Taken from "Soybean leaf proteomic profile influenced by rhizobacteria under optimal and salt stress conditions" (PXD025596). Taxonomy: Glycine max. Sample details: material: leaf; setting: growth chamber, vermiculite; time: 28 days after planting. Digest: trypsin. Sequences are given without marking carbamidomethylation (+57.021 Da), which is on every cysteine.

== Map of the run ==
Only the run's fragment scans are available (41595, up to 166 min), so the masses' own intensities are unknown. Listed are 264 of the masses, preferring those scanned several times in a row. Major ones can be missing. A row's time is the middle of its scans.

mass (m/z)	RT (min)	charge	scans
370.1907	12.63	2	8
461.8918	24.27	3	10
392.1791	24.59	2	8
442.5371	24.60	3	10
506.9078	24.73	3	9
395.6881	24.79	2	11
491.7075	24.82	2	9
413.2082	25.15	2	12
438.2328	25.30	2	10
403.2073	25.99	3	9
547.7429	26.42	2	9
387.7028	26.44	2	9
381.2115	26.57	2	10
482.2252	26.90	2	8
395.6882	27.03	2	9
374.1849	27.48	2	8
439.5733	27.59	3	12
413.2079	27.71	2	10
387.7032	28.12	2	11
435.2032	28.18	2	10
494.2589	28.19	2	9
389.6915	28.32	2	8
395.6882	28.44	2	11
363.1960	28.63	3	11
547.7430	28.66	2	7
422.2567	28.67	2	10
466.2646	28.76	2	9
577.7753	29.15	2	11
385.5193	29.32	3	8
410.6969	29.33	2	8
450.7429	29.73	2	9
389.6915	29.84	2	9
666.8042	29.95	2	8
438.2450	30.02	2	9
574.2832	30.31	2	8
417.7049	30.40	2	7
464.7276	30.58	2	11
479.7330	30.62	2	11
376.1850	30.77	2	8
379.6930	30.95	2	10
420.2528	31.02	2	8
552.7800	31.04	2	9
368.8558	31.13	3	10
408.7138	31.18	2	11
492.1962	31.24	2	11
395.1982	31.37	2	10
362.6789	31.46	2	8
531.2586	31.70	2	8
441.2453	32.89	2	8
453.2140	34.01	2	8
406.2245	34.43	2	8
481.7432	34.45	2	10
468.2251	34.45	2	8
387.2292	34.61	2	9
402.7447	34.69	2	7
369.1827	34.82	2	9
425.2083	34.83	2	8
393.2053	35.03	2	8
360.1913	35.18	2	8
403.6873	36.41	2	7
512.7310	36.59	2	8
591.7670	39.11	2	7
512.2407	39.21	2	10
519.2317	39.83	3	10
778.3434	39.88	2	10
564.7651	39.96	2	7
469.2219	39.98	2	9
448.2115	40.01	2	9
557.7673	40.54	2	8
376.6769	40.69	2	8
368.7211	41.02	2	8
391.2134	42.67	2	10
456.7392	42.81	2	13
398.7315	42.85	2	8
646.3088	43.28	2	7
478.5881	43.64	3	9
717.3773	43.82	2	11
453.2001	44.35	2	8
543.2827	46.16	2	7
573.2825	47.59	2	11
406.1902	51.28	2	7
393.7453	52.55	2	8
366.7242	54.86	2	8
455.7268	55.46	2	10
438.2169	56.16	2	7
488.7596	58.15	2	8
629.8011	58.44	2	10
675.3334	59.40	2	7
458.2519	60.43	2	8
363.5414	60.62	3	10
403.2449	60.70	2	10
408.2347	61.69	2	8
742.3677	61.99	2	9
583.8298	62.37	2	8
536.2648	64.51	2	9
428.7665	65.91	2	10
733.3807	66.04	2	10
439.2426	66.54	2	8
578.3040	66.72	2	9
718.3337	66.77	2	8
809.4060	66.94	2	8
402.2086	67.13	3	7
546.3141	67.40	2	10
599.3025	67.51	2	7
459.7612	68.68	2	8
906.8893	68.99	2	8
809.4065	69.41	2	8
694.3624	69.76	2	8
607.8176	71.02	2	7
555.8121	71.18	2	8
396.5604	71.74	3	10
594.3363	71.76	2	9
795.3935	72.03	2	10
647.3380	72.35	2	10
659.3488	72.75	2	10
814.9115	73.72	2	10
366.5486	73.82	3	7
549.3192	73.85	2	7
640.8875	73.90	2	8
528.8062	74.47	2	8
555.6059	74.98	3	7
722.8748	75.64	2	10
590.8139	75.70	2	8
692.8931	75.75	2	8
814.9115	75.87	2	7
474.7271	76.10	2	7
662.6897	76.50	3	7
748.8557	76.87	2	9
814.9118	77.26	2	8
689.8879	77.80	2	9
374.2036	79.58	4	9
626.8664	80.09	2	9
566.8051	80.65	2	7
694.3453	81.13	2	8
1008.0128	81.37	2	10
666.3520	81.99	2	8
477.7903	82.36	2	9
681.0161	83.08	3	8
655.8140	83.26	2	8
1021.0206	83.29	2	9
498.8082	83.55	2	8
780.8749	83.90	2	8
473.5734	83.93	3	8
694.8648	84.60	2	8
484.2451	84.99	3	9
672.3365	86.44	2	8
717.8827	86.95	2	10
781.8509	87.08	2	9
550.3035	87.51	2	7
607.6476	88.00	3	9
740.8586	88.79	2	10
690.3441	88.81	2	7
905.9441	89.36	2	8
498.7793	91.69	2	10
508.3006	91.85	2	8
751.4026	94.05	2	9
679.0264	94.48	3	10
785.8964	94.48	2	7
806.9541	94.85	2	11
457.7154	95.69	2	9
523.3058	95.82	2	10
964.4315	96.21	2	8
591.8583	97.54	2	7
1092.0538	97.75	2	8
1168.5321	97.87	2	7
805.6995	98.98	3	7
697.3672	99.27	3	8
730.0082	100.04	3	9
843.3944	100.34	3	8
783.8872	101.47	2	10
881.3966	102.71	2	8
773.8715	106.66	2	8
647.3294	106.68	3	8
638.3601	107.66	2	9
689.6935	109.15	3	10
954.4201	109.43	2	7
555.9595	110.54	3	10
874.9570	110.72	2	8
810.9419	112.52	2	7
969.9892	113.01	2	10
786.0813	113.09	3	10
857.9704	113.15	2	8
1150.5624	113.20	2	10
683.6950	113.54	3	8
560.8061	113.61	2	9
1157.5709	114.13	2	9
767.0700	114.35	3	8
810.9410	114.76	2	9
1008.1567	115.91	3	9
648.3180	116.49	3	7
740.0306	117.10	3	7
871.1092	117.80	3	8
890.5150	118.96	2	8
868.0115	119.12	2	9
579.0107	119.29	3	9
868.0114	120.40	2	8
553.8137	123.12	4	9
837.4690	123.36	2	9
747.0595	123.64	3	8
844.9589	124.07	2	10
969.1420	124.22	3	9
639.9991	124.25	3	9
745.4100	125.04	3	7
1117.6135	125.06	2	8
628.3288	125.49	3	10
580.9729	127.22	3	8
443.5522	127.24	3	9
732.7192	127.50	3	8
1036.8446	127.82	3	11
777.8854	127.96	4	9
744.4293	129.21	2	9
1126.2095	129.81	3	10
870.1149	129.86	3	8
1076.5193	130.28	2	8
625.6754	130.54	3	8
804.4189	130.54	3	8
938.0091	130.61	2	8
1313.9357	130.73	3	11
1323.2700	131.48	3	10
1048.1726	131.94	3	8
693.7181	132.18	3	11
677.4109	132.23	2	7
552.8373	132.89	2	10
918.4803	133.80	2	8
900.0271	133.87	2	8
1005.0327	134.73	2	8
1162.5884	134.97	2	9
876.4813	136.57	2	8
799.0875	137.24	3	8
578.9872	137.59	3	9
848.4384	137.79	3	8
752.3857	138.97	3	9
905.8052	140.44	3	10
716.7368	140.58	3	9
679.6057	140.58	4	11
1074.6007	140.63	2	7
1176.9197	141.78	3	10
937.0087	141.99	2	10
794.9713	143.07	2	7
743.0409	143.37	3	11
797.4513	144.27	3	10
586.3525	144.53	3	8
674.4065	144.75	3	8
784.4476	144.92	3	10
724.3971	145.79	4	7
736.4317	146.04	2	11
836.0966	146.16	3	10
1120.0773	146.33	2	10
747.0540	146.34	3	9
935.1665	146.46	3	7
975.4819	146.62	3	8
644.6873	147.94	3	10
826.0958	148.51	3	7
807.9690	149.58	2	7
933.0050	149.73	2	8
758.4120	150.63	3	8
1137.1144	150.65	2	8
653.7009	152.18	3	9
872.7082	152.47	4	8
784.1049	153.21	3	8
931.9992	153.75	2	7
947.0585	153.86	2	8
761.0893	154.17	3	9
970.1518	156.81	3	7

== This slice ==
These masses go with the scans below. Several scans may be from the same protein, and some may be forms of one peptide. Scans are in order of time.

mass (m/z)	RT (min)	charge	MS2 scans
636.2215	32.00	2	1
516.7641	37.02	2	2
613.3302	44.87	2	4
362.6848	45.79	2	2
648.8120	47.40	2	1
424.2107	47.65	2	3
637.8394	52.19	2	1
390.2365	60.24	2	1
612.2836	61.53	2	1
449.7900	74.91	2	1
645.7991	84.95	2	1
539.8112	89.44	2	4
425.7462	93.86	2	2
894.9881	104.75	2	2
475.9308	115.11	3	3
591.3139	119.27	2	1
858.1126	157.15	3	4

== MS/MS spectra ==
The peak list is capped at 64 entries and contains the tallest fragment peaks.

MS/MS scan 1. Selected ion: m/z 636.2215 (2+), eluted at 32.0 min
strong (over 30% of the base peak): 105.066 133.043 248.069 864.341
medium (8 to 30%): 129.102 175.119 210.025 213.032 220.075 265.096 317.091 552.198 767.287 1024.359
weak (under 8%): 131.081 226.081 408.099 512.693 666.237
Leading candidate: SCCPTNGCCR [99%]
Source protein: Uncharacterized protein (LOC100815624, A0A0R0J0J8)
Assigned peaks: [(175.119, "y1"), (552.198, "y4"), (666.237, "y5"), (767.287, "y6"), (864.341, "y7"), (1024.359, "y8"), (512.693, "y8(2+)"), (248.069, "b2"), (408.099, "b3"), (220.075, "a2"), (133.043, "imm. C(cam)")]

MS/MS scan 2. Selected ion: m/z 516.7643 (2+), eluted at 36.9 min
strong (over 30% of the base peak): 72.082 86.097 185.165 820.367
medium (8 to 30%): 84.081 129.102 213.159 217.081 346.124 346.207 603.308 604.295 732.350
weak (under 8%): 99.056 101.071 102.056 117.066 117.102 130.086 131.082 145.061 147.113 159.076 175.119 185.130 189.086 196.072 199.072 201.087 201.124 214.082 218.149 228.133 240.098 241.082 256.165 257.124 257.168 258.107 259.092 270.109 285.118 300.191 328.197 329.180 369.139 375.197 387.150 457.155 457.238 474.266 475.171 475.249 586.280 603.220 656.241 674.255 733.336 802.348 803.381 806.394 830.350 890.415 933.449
Leading candidate: VLSEEEQAK [99%]
Source protein: ATPase inhibitor (LOC100777927, C6TBX7)
Assigned peaks: [(147.113, "y1"), (218.149, "y2"), (346.207, "y3"), (475.249, "y4"), (604.295, "y5"), (733.336, "y6"), (820.367, "y7"), (933.449, "y8"), (213.159, "b2"), (300.191, "b3"), (129.102, "y1-18"), (130.086, "y1-17"), (201.124, "y2-17"), (328.197, "y3-18"), (329.180, "y3-17"), (457.238, "y4-18"), (586.280, "y5-18"), (185.165, "a2"), (189.086, "SE-28 internal"), (199.072, "SE-18 internal"), (217.081, "SE internal"), (240.098, "EQ-18 internal"), (241.082, "EE-18 internal"), (258.107, "EQ internal"), (259.092, "EE internal"), (346.124, "SEE internal"), (369.139, "EEQ-18 internal"), (387.150, "EEQ internal"), (72.082, "imm. V"), (84.081, "imm. K-17"), (86.097, "imm. L/I"), (101.071, "imm. Q"), (102.056, "imm. E")]
Further peaks fit a co-eluting peptide: GSSAEEVAER/2 at m/z 517.74, with b2 145.061, y1 175.119, y3 375.197, y4 474.266, y5 603.308, y6 732.350, y8 890.415

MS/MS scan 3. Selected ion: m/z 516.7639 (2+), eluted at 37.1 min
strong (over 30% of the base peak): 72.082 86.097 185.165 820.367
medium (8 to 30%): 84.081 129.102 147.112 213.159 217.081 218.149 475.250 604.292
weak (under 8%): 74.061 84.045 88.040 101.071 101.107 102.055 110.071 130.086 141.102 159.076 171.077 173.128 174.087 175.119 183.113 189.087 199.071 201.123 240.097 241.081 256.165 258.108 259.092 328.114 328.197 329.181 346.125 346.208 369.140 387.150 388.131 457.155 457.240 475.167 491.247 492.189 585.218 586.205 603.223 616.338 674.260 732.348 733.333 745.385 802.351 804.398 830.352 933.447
Same precursor as scan 2 and at about the same time. Shared peaks include scan 2's y1, y2, y3, y4, y5, y6, y7 and y8.
Leading candidate: VLSEEEQAK [99%]
Source protein: ATPase inhibitor (LOC100777927, C6TBX7)
Assigned peaks: [(147.112, "y1"), (218.149, "y2"), (346.208, "y3"), (475.250, "y4"), (604.292, "y5"), (733.333, "y6"), (820.367, "y7"), (933.447, "y8"), (213.159, "b2"), (129.102, "y1-18"), (130.086, "y1-17"), (201.123, "y2-17"), (328.197, "y3-18"), (329.181, "y3-17"), (457.240, "y4-18"), (802.351, "y7-18"), (185.165, "a2"), (189.087, "SE-28 internal"), (199.071, "SE-18 internal"), (217.081, "SE internal"), (240.097, "EQ-18 internal"), (241.081, "EE-18 internal"), (258.108, "EQ internal"), (259.092, "EE internal"), (328.114, "SEE-18 internal"), (346.125, "SEE internal"), (369.140, "EEQ-18 internal"), (387.150, "EEQ internal"), (388.131, "EEE internal"), (475.167, "SEEE internal"), (72.082, "imm. V"), (84.045, "imm. E-18"), (84.081, "imm. K-17"), (86.097, "imm. L/I"), (101.071, "imm. Q"), (101.107, "imm. K"), (102.055, "imm. E")]

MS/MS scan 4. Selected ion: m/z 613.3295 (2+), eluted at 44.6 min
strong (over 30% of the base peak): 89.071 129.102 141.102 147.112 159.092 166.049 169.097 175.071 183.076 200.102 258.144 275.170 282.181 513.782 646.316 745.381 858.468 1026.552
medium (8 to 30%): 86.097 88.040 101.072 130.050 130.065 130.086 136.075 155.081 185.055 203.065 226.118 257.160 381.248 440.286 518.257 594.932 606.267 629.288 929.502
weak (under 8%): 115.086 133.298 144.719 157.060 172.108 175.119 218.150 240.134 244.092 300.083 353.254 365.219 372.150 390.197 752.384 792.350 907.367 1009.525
Leading candidate: AQPALVQNEQK [99%]
Source protein: PCI domain-containing protein (LOC100804455, C6TJL2)
Assigned peaks: [(147.112, "y1"), (275.170, "y2"), (518.257, "y4"), (646.316, "y5"), (745.381, "y6"), (858.468, "y7"), (929.502, "y8"), (1026.552, "y9"), (513.782, "y9(2+)"), (200.102, "b2"), (129.102, "y1-18"), (130.086, "y1-17"), (257.160, "y2-18"), (258.144, "y2-17"), (629.288, "y5-17"), (1009.525, "y9-17"), (183.076, "b2-17"), (172.108, "a2"), (141.102, "PA-28 internal"), (169.097, "PA internal"), (226.118, "QP internal"), (244.092, "NE internal"), (282.181, "PAL internal"), (372.150, "QNE internal"), (381.248, "PALV internal"), (86.097, "imm. L/I"), (101.072, "imm. Q")]

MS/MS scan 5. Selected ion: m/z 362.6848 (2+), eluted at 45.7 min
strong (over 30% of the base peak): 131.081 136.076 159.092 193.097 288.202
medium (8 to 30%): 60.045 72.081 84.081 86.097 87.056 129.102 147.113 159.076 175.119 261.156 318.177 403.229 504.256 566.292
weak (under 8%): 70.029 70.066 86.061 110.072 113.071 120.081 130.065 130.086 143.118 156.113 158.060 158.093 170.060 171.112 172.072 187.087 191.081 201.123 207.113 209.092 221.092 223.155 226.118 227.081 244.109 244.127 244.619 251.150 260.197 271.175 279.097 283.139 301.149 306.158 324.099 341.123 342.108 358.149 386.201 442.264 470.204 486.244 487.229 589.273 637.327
Leading candidate: SATFNGK [85%]
Source protein: Polygalacturonase (LOC100793088, K7L394)
Assigned peaks: [(147.113, "y1"), (318.177, "y3"), (566.292, "y5"), (637.327, "y6"), (159.076, "b2"), (129.102, "y1-18"), (130.086, "y1-17"), (301.149, "y3-17"), (60.045, "a1"), (131.081, "a2"), (84.081, "imm. K-17"), (87.056, "imm. N"), (120.081, "imm. F")]

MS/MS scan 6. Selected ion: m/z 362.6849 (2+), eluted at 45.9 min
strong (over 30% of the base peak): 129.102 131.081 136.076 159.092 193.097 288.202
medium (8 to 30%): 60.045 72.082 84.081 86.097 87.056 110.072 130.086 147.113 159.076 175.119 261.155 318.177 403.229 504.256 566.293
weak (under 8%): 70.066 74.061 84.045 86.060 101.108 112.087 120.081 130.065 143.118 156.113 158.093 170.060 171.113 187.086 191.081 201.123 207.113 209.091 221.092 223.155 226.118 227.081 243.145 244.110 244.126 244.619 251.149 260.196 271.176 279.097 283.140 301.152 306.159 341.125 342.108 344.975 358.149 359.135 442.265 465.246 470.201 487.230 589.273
Same precursor as scan 5 and at about the same time. The peaks in common include that scan's b2, y1, y3 and y5.
Leading candidate: SATFNGK [75%] or SATFGNK [15%]
The peaks leave doubt about the order of one residue pair.
Source protein: Polygalacturonase (LOC100793088, K7L394), if the peptide is right
Assigned peaks (first sequence): [(147.113, "y1"), (318.177, "y3"), (465.246, "y4"), (566.293, "y5"), (159.076, "b2"), (129.102, "y1-18"), (130.086, "y1-17"), (301.152, "y3-17"), (60.045, "a1"), (131.081, "a2"), (74.061, "imm. T"), (84.081, "imm. K-17"), (87.056, "imm. N"), (101.108, "imm. K"), (120.081, "imm. F")]

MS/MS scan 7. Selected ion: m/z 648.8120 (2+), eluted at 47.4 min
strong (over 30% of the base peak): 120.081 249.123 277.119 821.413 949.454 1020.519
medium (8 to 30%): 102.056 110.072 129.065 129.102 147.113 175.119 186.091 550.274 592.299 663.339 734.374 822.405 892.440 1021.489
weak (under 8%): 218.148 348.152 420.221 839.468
Leading candidate: FEAGASAATASGTR [99%]
Source protein: Ethanolamine-phosphate cytidylyltransferase (LOC100775240, I1N3E1)
Assigned peaks: [(175.119, "y1"), (420.221, "y4"), (592.299, "y6"), (663.339, "y7"), (734.374, "y8"), (821.413, "y9"), (892.440, "y10"), (949.454, "y11"), (1020.519, "y12"), (277.119, "b2"), (348.152, "b3"), (249.123, "a2"), (129.065, "AG internal"), (102.056, "imm. E"), (120.081, "imm. F")]

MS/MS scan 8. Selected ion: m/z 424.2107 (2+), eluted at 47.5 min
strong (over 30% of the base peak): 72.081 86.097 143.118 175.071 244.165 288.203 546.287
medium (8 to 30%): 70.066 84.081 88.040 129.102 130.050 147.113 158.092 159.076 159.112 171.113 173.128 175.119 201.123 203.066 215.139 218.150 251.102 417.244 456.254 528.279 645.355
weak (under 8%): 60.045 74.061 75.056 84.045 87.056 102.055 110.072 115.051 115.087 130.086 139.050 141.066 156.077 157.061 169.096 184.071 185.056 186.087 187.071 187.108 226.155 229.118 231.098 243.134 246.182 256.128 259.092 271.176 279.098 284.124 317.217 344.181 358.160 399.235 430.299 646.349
Leading candidate: DSVEELR [99%]
Source protein: Uncharacterized protein (LOC100815624, A0A0R0J0J8)
Assigned peaks: [(175.119, "y1"), (288.203, "y2"), (417.244, "y3"), (546.287, "y4"), (645.355, "y5"), (203.066, "b2"), (158.092, "y1-17"), (271.176, "y2-17"), (399.235, "y3-18"), (528.279, "y4-18"), (185.056, "b2-18"), (284.124, "b3-18"), (88.040, "a1"), (175.071, "a2"), (159.112, "SV-28 internal"), (169.096, "SV-18 internal"), (187.108, "SV internal"), (201.123, "VE-28 internal"), (215.139, "EL-28 internal"), (229.118, "VE internal"), (231.098, "EE-28 internal"), (243.134, "EL internal"), (259.092, "EE internal"), (358.160, "VEE internal"), (60.045, "imm. S"), (72.081, "imm. V"), (84.045, "imm. E-18"), (86.097, "imm. L/I"), (102.055, "imm. E")]

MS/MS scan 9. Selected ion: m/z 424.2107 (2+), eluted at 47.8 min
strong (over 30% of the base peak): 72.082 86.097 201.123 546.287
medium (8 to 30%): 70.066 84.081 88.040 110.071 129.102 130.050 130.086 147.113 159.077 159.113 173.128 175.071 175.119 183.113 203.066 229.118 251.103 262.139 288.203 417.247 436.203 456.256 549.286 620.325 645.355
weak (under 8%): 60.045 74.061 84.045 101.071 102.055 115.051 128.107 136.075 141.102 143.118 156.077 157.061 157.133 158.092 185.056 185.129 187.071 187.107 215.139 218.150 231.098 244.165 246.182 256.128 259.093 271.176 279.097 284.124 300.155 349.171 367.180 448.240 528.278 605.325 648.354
The same precursor as scan 8 and at about the same time. The peaks in common include that scan's b2, y1, y2, y3, y4 and y5.
Leading candidate: DSVEELR [98%]
Source protein: Uncharacterized protein (LOC100815624, A0A0R0J0J8)
Assigned peaks: [(175.119, "y1"), (288.203, "y2"), (417.247, "y3"), (546.287, "y4"), (645.355, "y5"), (203.066, "b2"), (158.092, "y1-17"), (271.176, "y2-17"), (528.278, "y4-18"), (185.056, "b2-18"), (284.124, "b3-18"), (88.040, "a1"), (175.071, "a2"), (159.113, "SV-28 internal"), (187.107, "SV internal"), (201.123, "VE-28 internal"), (229.118, "VE internal"), (231.098, "EE-28 internal"), (259.093, "EE internal"), (60.045, "imm. S"), (72.082, "imm. V"), (84.045, "imm. E-18"), (86.097, "imm. L/I"), (102.055, "imm. E")]

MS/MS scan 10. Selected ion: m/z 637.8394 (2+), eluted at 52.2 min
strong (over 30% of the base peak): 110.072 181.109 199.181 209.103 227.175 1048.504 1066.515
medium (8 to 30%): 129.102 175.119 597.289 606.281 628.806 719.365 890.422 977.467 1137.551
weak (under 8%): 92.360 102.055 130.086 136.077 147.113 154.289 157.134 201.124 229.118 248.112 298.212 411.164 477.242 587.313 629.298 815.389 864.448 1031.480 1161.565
Leading candidate: IIASGNIEQSSR [99%]
Source protein: Uncharacterized protein (LOC100305496, I1JNM9)
Assigned peaks: [(175.119, "y1"), (477.242, "y4"), (606.281, "y5"), (719.365, "y6"), (890.422, "y8"), (977.467, "y9"), (1048.504, "y10"), (1161.565, "y11"), (227.175, "b2"), (298.212, "b3"), (815.389, "y7-18"), (1031.480, "y10-17"), (199.181, "a2"), (102.055, "imm. E")]

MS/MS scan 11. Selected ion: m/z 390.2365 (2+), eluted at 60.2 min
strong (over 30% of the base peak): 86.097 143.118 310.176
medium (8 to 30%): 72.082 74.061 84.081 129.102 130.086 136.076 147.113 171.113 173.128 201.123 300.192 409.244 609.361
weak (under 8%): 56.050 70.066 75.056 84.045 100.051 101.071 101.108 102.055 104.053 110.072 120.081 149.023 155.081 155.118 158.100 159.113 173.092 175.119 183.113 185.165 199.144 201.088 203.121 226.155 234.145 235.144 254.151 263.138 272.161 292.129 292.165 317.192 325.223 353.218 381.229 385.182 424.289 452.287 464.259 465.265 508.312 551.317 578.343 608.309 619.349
Leading candidate: GLTVVYK [98%]
Source protein: Dirigent protein (LOC100817263, I1L4R3)
Assigned peaks: [(147.113, "y1"), (310.176, "y2"), (409.244, "y3"), (508.312, "y4"), (609.361, "y5"), (171.113, "b2"), (272.161, "b3"), (129.102, "y1-18"), (130.086, "y1-17"), (292.165, "y2-18"), (254.151, "b3-18"), (353.218, "b4-18"), (452.287, "b5-18"), (143.118, "a2"), (381.229, "precursor-18(2+)"), (173.128, "TV-28 internal"), (183.113, "TV-18 internal"), (199.144, "VV internal"), (201.123, "TV internal"), (235.144, "VY-28 internal"), (263.138, "VY internal"), (300.192, "TVV internal"), (72.082, "imm. V"), (74.061, "imm. T"), (84.081, "imm. K-17"), (86.097, "imm. L/I"), (101.108, "imm. K"), (136.076, "imm. Y")]

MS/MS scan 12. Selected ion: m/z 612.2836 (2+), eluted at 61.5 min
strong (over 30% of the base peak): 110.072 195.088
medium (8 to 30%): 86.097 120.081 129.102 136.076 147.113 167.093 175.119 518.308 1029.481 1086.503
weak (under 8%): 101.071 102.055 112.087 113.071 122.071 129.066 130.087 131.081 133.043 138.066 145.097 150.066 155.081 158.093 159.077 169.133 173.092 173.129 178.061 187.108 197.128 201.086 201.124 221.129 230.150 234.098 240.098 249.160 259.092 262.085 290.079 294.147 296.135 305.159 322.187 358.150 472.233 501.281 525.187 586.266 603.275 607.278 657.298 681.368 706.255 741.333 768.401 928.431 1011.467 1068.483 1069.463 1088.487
Leading candidate: HGTCSYPVFR [99%]
Source protein: Uncharacterized protein (LOC100815624, A0A0R0J0J8)
Assigned peaks: [(175.119, "y1"), (322.187, "y2"), (518.308, "y4"), (681.368, "y5"), (768.401, "y6"), (928.431, "y7"), (1029.481, "y8"), (1086.503, "y9"), (195.088, "b2"), (296.135, "b3"), (706.255, "b6"), (158.093, "y1-17"), (305.159, "y2-17"), (501.281, "y4-17"), (1011.467, "y8-18"), (1068.483, "y9-18"), (525.187, "b5-18"), (167.093, "a2"), (603.275, "precursor-18(2+)"), (131.081, "GT-28 internal"), (159.077, "GT internal"), (169.133, "PV-28 internal"), (197.128, "PV internal"), (262.085, "TC internal"), (110.072, "imm. H"), (112.087, "imm. R-17"), (120.081, "imm. F"), (133.043, "imm. C(cam)"), (136.076, "imm. Y")]

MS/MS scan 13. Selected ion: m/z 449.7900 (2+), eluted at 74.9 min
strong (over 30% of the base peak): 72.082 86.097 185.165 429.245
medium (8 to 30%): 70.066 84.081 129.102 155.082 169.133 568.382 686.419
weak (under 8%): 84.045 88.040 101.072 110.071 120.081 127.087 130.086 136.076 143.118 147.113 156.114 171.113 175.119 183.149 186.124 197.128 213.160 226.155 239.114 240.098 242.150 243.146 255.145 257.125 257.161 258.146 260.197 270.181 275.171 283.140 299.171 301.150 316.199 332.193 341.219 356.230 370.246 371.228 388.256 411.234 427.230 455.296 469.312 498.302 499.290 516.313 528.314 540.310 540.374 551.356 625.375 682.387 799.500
Leading candidate: VLGIQQIK [98%]
Source protein: PCI domain-containing protein (LOC100804455, C6TJL2)
Assigned peaks: [(147.113, "y1"), (260.197, "y2"), (388.256, "y3"), (516.313, "y4"), (686.419, "y6"), (799.500, "y7"), (213.160, "b2"), (270.181, "b3"), (129.102, "y1-18"), (130.086, "y1-17"), (370.246, "y3-18"), (371.228, "y3-17"), (498.302, "y4-18"), (499.290, "y4-17"), (185.165, "a2"), (143.118, "LG-28 internal"), (171.113, "LG internal"), (242.150, "IQ internal"), (257.125, "QQ internal"), (299.171, "GIQ internal"), (427.230, "GIQQ internal"), (72.082, "imm. V"), (84.045, "imm. Q-17"), (84.081, "imm. K-17"), (86.097, "imm. L/I"), (101.072, "imm. Q")]

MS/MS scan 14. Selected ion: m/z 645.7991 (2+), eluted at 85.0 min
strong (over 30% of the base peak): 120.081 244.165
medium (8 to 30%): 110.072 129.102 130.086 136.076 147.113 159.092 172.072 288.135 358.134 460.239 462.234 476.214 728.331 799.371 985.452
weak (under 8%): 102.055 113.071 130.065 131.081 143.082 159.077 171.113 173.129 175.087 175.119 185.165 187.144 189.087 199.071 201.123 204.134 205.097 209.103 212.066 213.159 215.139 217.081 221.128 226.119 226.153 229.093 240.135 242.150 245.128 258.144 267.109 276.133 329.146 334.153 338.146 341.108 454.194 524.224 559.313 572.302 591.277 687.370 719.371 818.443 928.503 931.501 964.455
Leading candidate: GTFWAHEWEK [99%]
Source protein: Uncharacterized protein (LOC100815624, A0A0R0J0J8)
Assigned peaks: [(147.113, "y1"), (462.234, "y3"), (591.277, "y4"), (728.331, "y5"), (799.371, "y6"), (985.452, "y7"), (159.077, "b2"), (129.102, "y1-18"), (130.086, "y1-17"), (258.144, "y2-18"), (288.135, "b3-18"), (131.081, "a2"), (209.103, "AH internal"), (267.109, "HE internal"), (334.153, "FW internal"), (338.146, "AHE internal"), (524.224, "WAHE internal"), (102.055, "imm. E"), (110.072, "imm. H"), (120.081, "imm. F"), (159.092, "imm. W")]

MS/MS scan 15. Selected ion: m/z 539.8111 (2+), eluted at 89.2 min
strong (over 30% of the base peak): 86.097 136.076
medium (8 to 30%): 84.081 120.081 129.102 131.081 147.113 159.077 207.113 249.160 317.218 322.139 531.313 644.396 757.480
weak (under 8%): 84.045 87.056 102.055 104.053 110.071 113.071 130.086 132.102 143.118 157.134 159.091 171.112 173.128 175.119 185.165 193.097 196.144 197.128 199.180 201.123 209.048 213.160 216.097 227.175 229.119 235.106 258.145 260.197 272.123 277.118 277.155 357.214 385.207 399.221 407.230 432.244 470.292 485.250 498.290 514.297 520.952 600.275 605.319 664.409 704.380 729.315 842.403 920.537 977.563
Leading candidate: TGYIIVDGIK [99%]
Source protein: Dirigent protein (LOC100817263, I1L4R3)
Assigned peaks: [(147.113, "y1"), (260.197, "y2"), (317.218, "y3"), (432.244, "y4"), (531.313, "y5"), (644.396, "y6"), (757.480, "y7"), (920.537, "y8"), (977.563, "y9"), (159.077, "b2"), (322.139, "b3"), (129.102, "y1-18"), (130.086, "y1-17"), (131.081, "a2"), (143.118, "GI-28 internal"), (171.112, "GI internal"), (185.165, "IV-28 internal"), (199.180, "II-28 internal"), (213.160, "IV internal"), (227.175, "II internal"), (249.160, "YI-28 internal"), (272.123, "VDG internal"), (277.155, "YI internal"), (385.207, "IVDG internal"), (84.081, "imm. K-17"), (86.097, "imm. L/I"), (136.076, "imm. Y")]
Further peaks fit a co-eluting peptide: AYLEDFYR/2 at m/z 538.76, with y1 175.119, b2 235.106, y3 485.250, y4 600.275, y5 729.315, y6 842.403

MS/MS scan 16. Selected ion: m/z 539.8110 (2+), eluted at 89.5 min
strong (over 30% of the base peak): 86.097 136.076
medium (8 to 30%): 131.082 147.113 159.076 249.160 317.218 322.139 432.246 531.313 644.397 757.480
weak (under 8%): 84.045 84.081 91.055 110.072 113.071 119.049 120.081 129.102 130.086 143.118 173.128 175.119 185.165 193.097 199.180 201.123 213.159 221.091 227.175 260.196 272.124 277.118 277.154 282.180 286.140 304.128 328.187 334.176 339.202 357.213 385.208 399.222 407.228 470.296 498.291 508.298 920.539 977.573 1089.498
The same precursor as scan 15 and at about the same time. Recurring here: scan 15's y2, y3, y4, y5, y6, y7, y8 and y9.
Leading candidate: TGYIIVDGIK [99%]
Source protein: Dirigent protein (LOC100817263, I1L4R3)
Assigned peaks: [(147.113, "y1"), (260.196, "y2"), (317.218, "y3"), (432.246, "y4"), (531.313, "y5"), (644.397, "y6"), (757.480, "y7"), (920.539, "y8"), (977.573, "y9"), (159.076, "b2"), (322.139, "b3"), (129.102, "y1-18"), (130.086, "y1-17"), (304.128, "b3-18"), (131.082, "a2"), (185.165, "IV-28 internal"), (193.097, "GY-28 internal"), (199.180, "II-28 internal"), (213.159, "IV internal"), (221.091, "GY internal"), (227.175, "II internal"), (249.160, "YI-28 internal"), (272.124, "VDG internal"), (277.154, "YI internal"), (286.140, "DGI internal"), (328.187, "IVD internal"), (334.176, "GYI internal"), (385.208, "IVDG internal"), (84.081, "imm. K-17"), (86.097, "imm. L/I"), (136.076, "imm. Y")]

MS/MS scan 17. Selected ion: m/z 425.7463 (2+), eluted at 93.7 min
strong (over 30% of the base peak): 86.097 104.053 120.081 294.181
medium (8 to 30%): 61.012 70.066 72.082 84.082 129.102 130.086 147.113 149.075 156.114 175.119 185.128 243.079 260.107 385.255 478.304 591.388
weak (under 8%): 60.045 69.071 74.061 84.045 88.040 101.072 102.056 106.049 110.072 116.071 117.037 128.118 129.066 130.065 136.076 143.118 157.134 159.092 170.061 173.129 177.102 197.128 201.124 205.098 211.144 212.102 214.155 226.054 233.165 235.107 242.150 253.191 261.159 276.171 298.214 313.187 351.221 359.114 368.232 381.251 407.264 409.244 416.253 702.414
Leading candidate: MQIAIFK [99%]
Source protein: PCI domain-containing protein (LOC100804455, C6TJL2)
Assigned peaks: [(147.113, "y1"), (294.181, "y2"), (407.264, "y3"), (478.304, "y4"), (591.388, "y5"), (260.107, "b2"), (129.102, "y1-18"), (130.086, "y1-17"), (276.171, "y2-18"), (702.414, "y6-17"), (243.079, "b2-17"), (157.134, "IA-28 internal"), (185.128, "IA internal"), (214.155, "QI-28 internal"), (233.165, "IF-28 internal"), (242.150, "QI internal"), (261.159, "IF internal"), (298.214, "IAI internal"), (313.187, "QIA internal"), (84.045, "imm. Q-17"), (84.082, "imm. K-17"), (86.097, "imm. L/I"), (101.072, "imm. Q"), (104.053, "imm. M"), (120.081, "imm. F")]

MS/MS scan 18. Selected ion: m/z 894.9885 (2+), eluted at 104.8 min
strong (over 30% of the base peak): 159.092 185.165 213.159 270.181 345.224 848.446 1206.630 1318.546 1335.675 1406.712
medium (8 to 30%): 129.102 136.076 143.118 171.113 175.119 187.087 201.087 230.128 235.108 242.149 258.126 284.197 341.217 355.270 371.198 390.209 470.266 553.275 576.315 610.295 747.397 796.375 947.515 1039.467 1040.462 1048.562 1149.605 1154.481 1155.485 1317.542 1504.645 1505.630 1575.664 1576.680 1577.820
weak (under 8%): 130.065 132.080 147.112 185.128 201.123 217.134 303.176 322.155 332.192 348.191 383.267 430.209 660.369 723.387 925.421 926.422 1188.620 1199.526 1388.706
Leading candidate: LVGIAEGTTVTSSLDGLR [99%]
Source protein: Dirigent protein (LOC100817263, I1L4R3)
Assigned peaks: [(175.119, "y1"), (345.224, "y3"), (660.369, "y6"), (747.397, "y7"), (848.446, "y8"), (947.515, "y9"), (1048.562, "y10"), (1149.605, "y11"), (1206.630, "y12"), (1335.675, "y13"), (1406.712, "y14"), (213.159, "b2"), (270.181, "b3"), (383.267, "b4"), (1188.620, "y12-18"), (1388.706, "y14-18"), (185.165, "a2"), (355.270, "a4"), (143.118, "GI-28 internal"), (171.113, "GI internal"), (185.128, "IA internal"), (201.087, "AE internal"), (201.123, "TV internal"), (242.149, "GIA internal"), (341.217, "VGIA internal")]
Further peaks fit a co-eluting peptide: VIAWYDNEWGYSQR/2 at m/z 893.91, with b3 284.197, y2 303.176, y3 390.209, y4 553.275, y5 610.295, y6 796.375, y7 925.421, y9 1154.481, y10 1317.542

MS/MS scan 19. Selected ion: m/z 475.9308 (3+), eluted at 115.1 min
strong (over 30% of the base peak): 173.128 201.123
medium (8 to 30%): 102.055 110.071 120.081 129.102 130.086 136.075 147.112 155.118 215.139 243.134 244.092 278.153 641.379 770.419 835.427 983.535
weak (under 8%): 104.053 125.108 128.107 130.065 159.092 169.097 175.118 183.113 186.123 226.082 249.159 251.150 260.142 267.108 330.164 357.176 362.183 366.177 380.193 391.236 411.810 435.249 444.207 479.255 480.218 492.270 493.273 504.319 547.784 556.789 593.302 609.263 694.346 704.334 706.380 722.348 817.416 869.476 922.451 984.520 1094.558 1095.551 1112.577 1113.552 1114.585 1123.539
Leading candidate: LSIENVEHLLMK [99%]
Source protein: PCI domain-containing protein (LOC100804455, C6TJL2)
Assigned peaks: [(147.112, "y1"), (278.153, "y2"), (391.236, "y3"), (504.319, "y4"), (641.379, "y5"), (770.419, "y6"), (869.476, "y7"), (435.249, "y7(2+)"), (983.535, "y8"), (492.270, "y8(2+)"), (1112.577, "y9"), (556.789, "y9(2+)"), (201.123, "b2"), (922.451, "b8"), (129.102, "y1-18"), (130.086, "y1-17"), (260.142, "y2-18"), (1094.558, "y9-18"), (1095.551, "y9-17"), (547.784, "y9-18(2+)"), (183.113, "b2-18"), (173.128, "a2"), (215.139, "IE-28 internal"), (226.082, "EN-18 internal"), (243.134, "IE internal"), (244.092, "EN internal"), (251.150, "HL internal"), (267.108, "EH internal"), (330.164, "SIE internal"), (357.176, "IEN internal"), (362.183, "EHL-18 internal"), (366.177, "VEH internal"), (380.193, "EHL internal"), (444.207, "SIEN internal"), (480.218, "NVEH internal"), (493.273, "EHLL internal"), (102.055, "imm. E"), (104.053, "imm. M"), (110.071, "imm. H")]

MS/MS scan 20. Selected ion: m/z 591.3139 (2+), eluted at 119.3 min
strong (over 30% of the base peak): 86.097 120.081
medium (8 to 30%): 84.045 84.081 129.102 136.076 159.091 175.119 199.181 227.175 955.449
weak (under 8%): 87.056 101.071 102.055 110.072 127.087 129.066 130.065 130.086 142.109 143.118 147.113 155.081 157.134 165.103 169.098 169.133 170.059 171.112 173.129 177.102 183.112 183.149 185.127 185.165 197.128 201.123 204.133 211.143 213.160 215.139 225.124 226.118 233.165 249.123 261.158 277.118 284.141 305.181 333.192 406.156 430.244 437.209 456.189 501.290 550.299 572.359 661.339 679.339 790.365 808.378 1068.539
Leading candidate: ILFEELFDR [99%]
Source protein: Protein RETICULATA-RELATED 1, chloroplastic (LOC100783760, I1MDP6)
Assigned peaks: [(175.119, "y1"), (437.209, "y3"), (550.299, "y4"), (679.339, "y5"), (808.378, "y6"), (955.449, "y7"), (1068.539, "y8"), (227.175, "b2"), (661.339, "y5-18"), (790.365, "y6-18"), (199.181, "a2"), (233.165, "LF-28 internal"), (249.123, "FE-28 internal"), (261.158, "LF internal"), (277.118, "FE internal"), (406.156, "FEE internal"), (84.045, "imm. E-18"), (86.097, "imm. L/I"), (102.055, "imm. E"), (120.081, "imm. F")]

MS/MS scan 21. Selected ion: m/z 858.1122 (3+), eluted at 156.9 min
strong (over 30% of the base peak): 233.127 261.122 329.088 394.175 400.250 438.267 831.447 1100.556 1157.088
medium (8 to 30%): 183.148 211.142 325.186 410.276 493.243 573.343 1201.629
Leading candidate: YPLGGIISAIENAFHASPQIVCSK [60%]
Source protein: Uncharacterized protein (LOC100815624, A0A0R0J0J8), if the peptide is right
Assigned peaks: [(394.175, "y3"), (493.243, "y4"), (831.447, "y7"), (261.122, "b2"), (233.127, "a2"), (183.148, "PL-28 internal"), (211.142, "PL internal"), (325.186, "PLGG internal")]

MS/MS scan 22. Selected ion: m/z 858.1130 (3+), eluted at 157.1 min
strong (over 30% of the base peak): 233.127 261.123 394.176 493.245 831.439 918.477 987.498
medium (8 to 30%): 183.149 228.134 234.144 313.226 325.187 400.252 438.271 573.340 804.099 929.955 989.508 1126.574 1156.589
Leading candidate: YPLGGIISAIENAFHASPQIVCSK [90%]
Source protein: Uncharacterized protein (LOC100815624, A0A0R0J0J8)
Assigned peaks: [(234.144, "y2"), (394.176, "y3"), (493.245, "y4"), (831.439, "y7"), (918.477, "y8"), (989.508, "y9"), (1126.574, "y10"), (929.955, "y17(2+)"), (1156.589, "y22(2+)"), (261.123, "b2"), (233.127, "a2"), (228.134, "LGG internal"), (325.187, "PLGG internal"), (438.271, "PQIV internal")]

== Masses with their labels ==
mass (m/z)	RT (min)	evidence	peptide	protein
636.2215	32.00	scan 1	SCCPTNGCCR	Uncharacterized protein (A0A0R0J0J8)
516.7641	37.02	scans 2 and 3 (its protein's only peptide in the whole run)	VLSEEEQAK	ATPase inhibitor (C6TBX7) (rests on one peptide)
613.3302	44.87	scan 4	AQPALVQNEQK	PCI domain-containing protein (C6TJL2)
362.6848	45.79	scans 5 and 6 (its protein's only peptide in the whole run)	SATFNGK	Polygalacturonase (K7L394) (rests on one peptide)
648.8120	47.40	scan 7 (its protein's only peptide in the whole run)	FEAGASAATASGTR	Ethanolamine-phosphate cytidylyltransferase (I1N3E1) (rests on one peptide)
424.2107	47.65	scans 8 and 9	DSVEELR	Uncharacterized protein (A0A0R0J0J8)
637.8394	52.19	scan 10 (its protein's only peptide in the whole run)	IIASGNIEQSSR	Uncharacterized protein (I1JNM9) (rests on one peptide)
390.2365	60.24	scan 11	GLTVVYK	Dirigent protein (I1L4R3)
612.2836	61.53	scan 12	HGTCSYPVFR	Uncharacterized protein (A0A0R0J0J8)
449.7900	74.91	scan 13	VLGIQQIK	PCI domain-containing protein (C6TJL2)
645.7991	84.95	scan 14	GTFWAHEWEK	Uncharacterized protein (A0A0R0J0J8)
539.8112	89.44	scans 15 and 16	TGYIIVDGIK	Dirigent protein (I1L4R3)
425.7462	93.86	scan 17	MQIAIFK	PCI domain-containing protein (C6TJL2)
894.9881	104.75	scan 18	LVGIAEGTTVTSSLDGLR	Dirigent protein (I1L4R3)
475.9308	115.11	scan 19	LSIENVEHLLMK	PCI domain-containing protein (C6TJL2)
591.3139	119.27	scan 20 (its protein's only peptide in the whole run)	ILFEELFDR	Protein RETICULATA-RELATED 1, chloroplastic (I1MDP6) (rests on one peptide)
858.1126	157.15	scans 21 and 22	YPLGGIISAIENAFHASPQIVCSK	Uncharacterized protein (A0A0R0J0J8)

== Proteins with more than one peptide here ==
- Scans 1, 8, 9, 12, 14 and 22: 5 peptides of Uncharacterized protein (LOC100815624, A0A0R0J0J8). These scans cover residues 58-67, 130-149 and 184-214 of its 270 residues. Scan 21 may belong here too.
- Scans 4, 13, 17 and 19: 4 peptides of PCI domain-containing protein (LOC100804455, C6TJL2). These scans cover residues 120-126, 266-276, 311-322 and 349-356 of its 386 residues.
- Scans 11, 15, 16 and 18: 3 peptides of Dirigent protein (LOC100817263, I1L4R3). These scans cover residues 50-59, 91-108 and 165-171 of its 186 residues.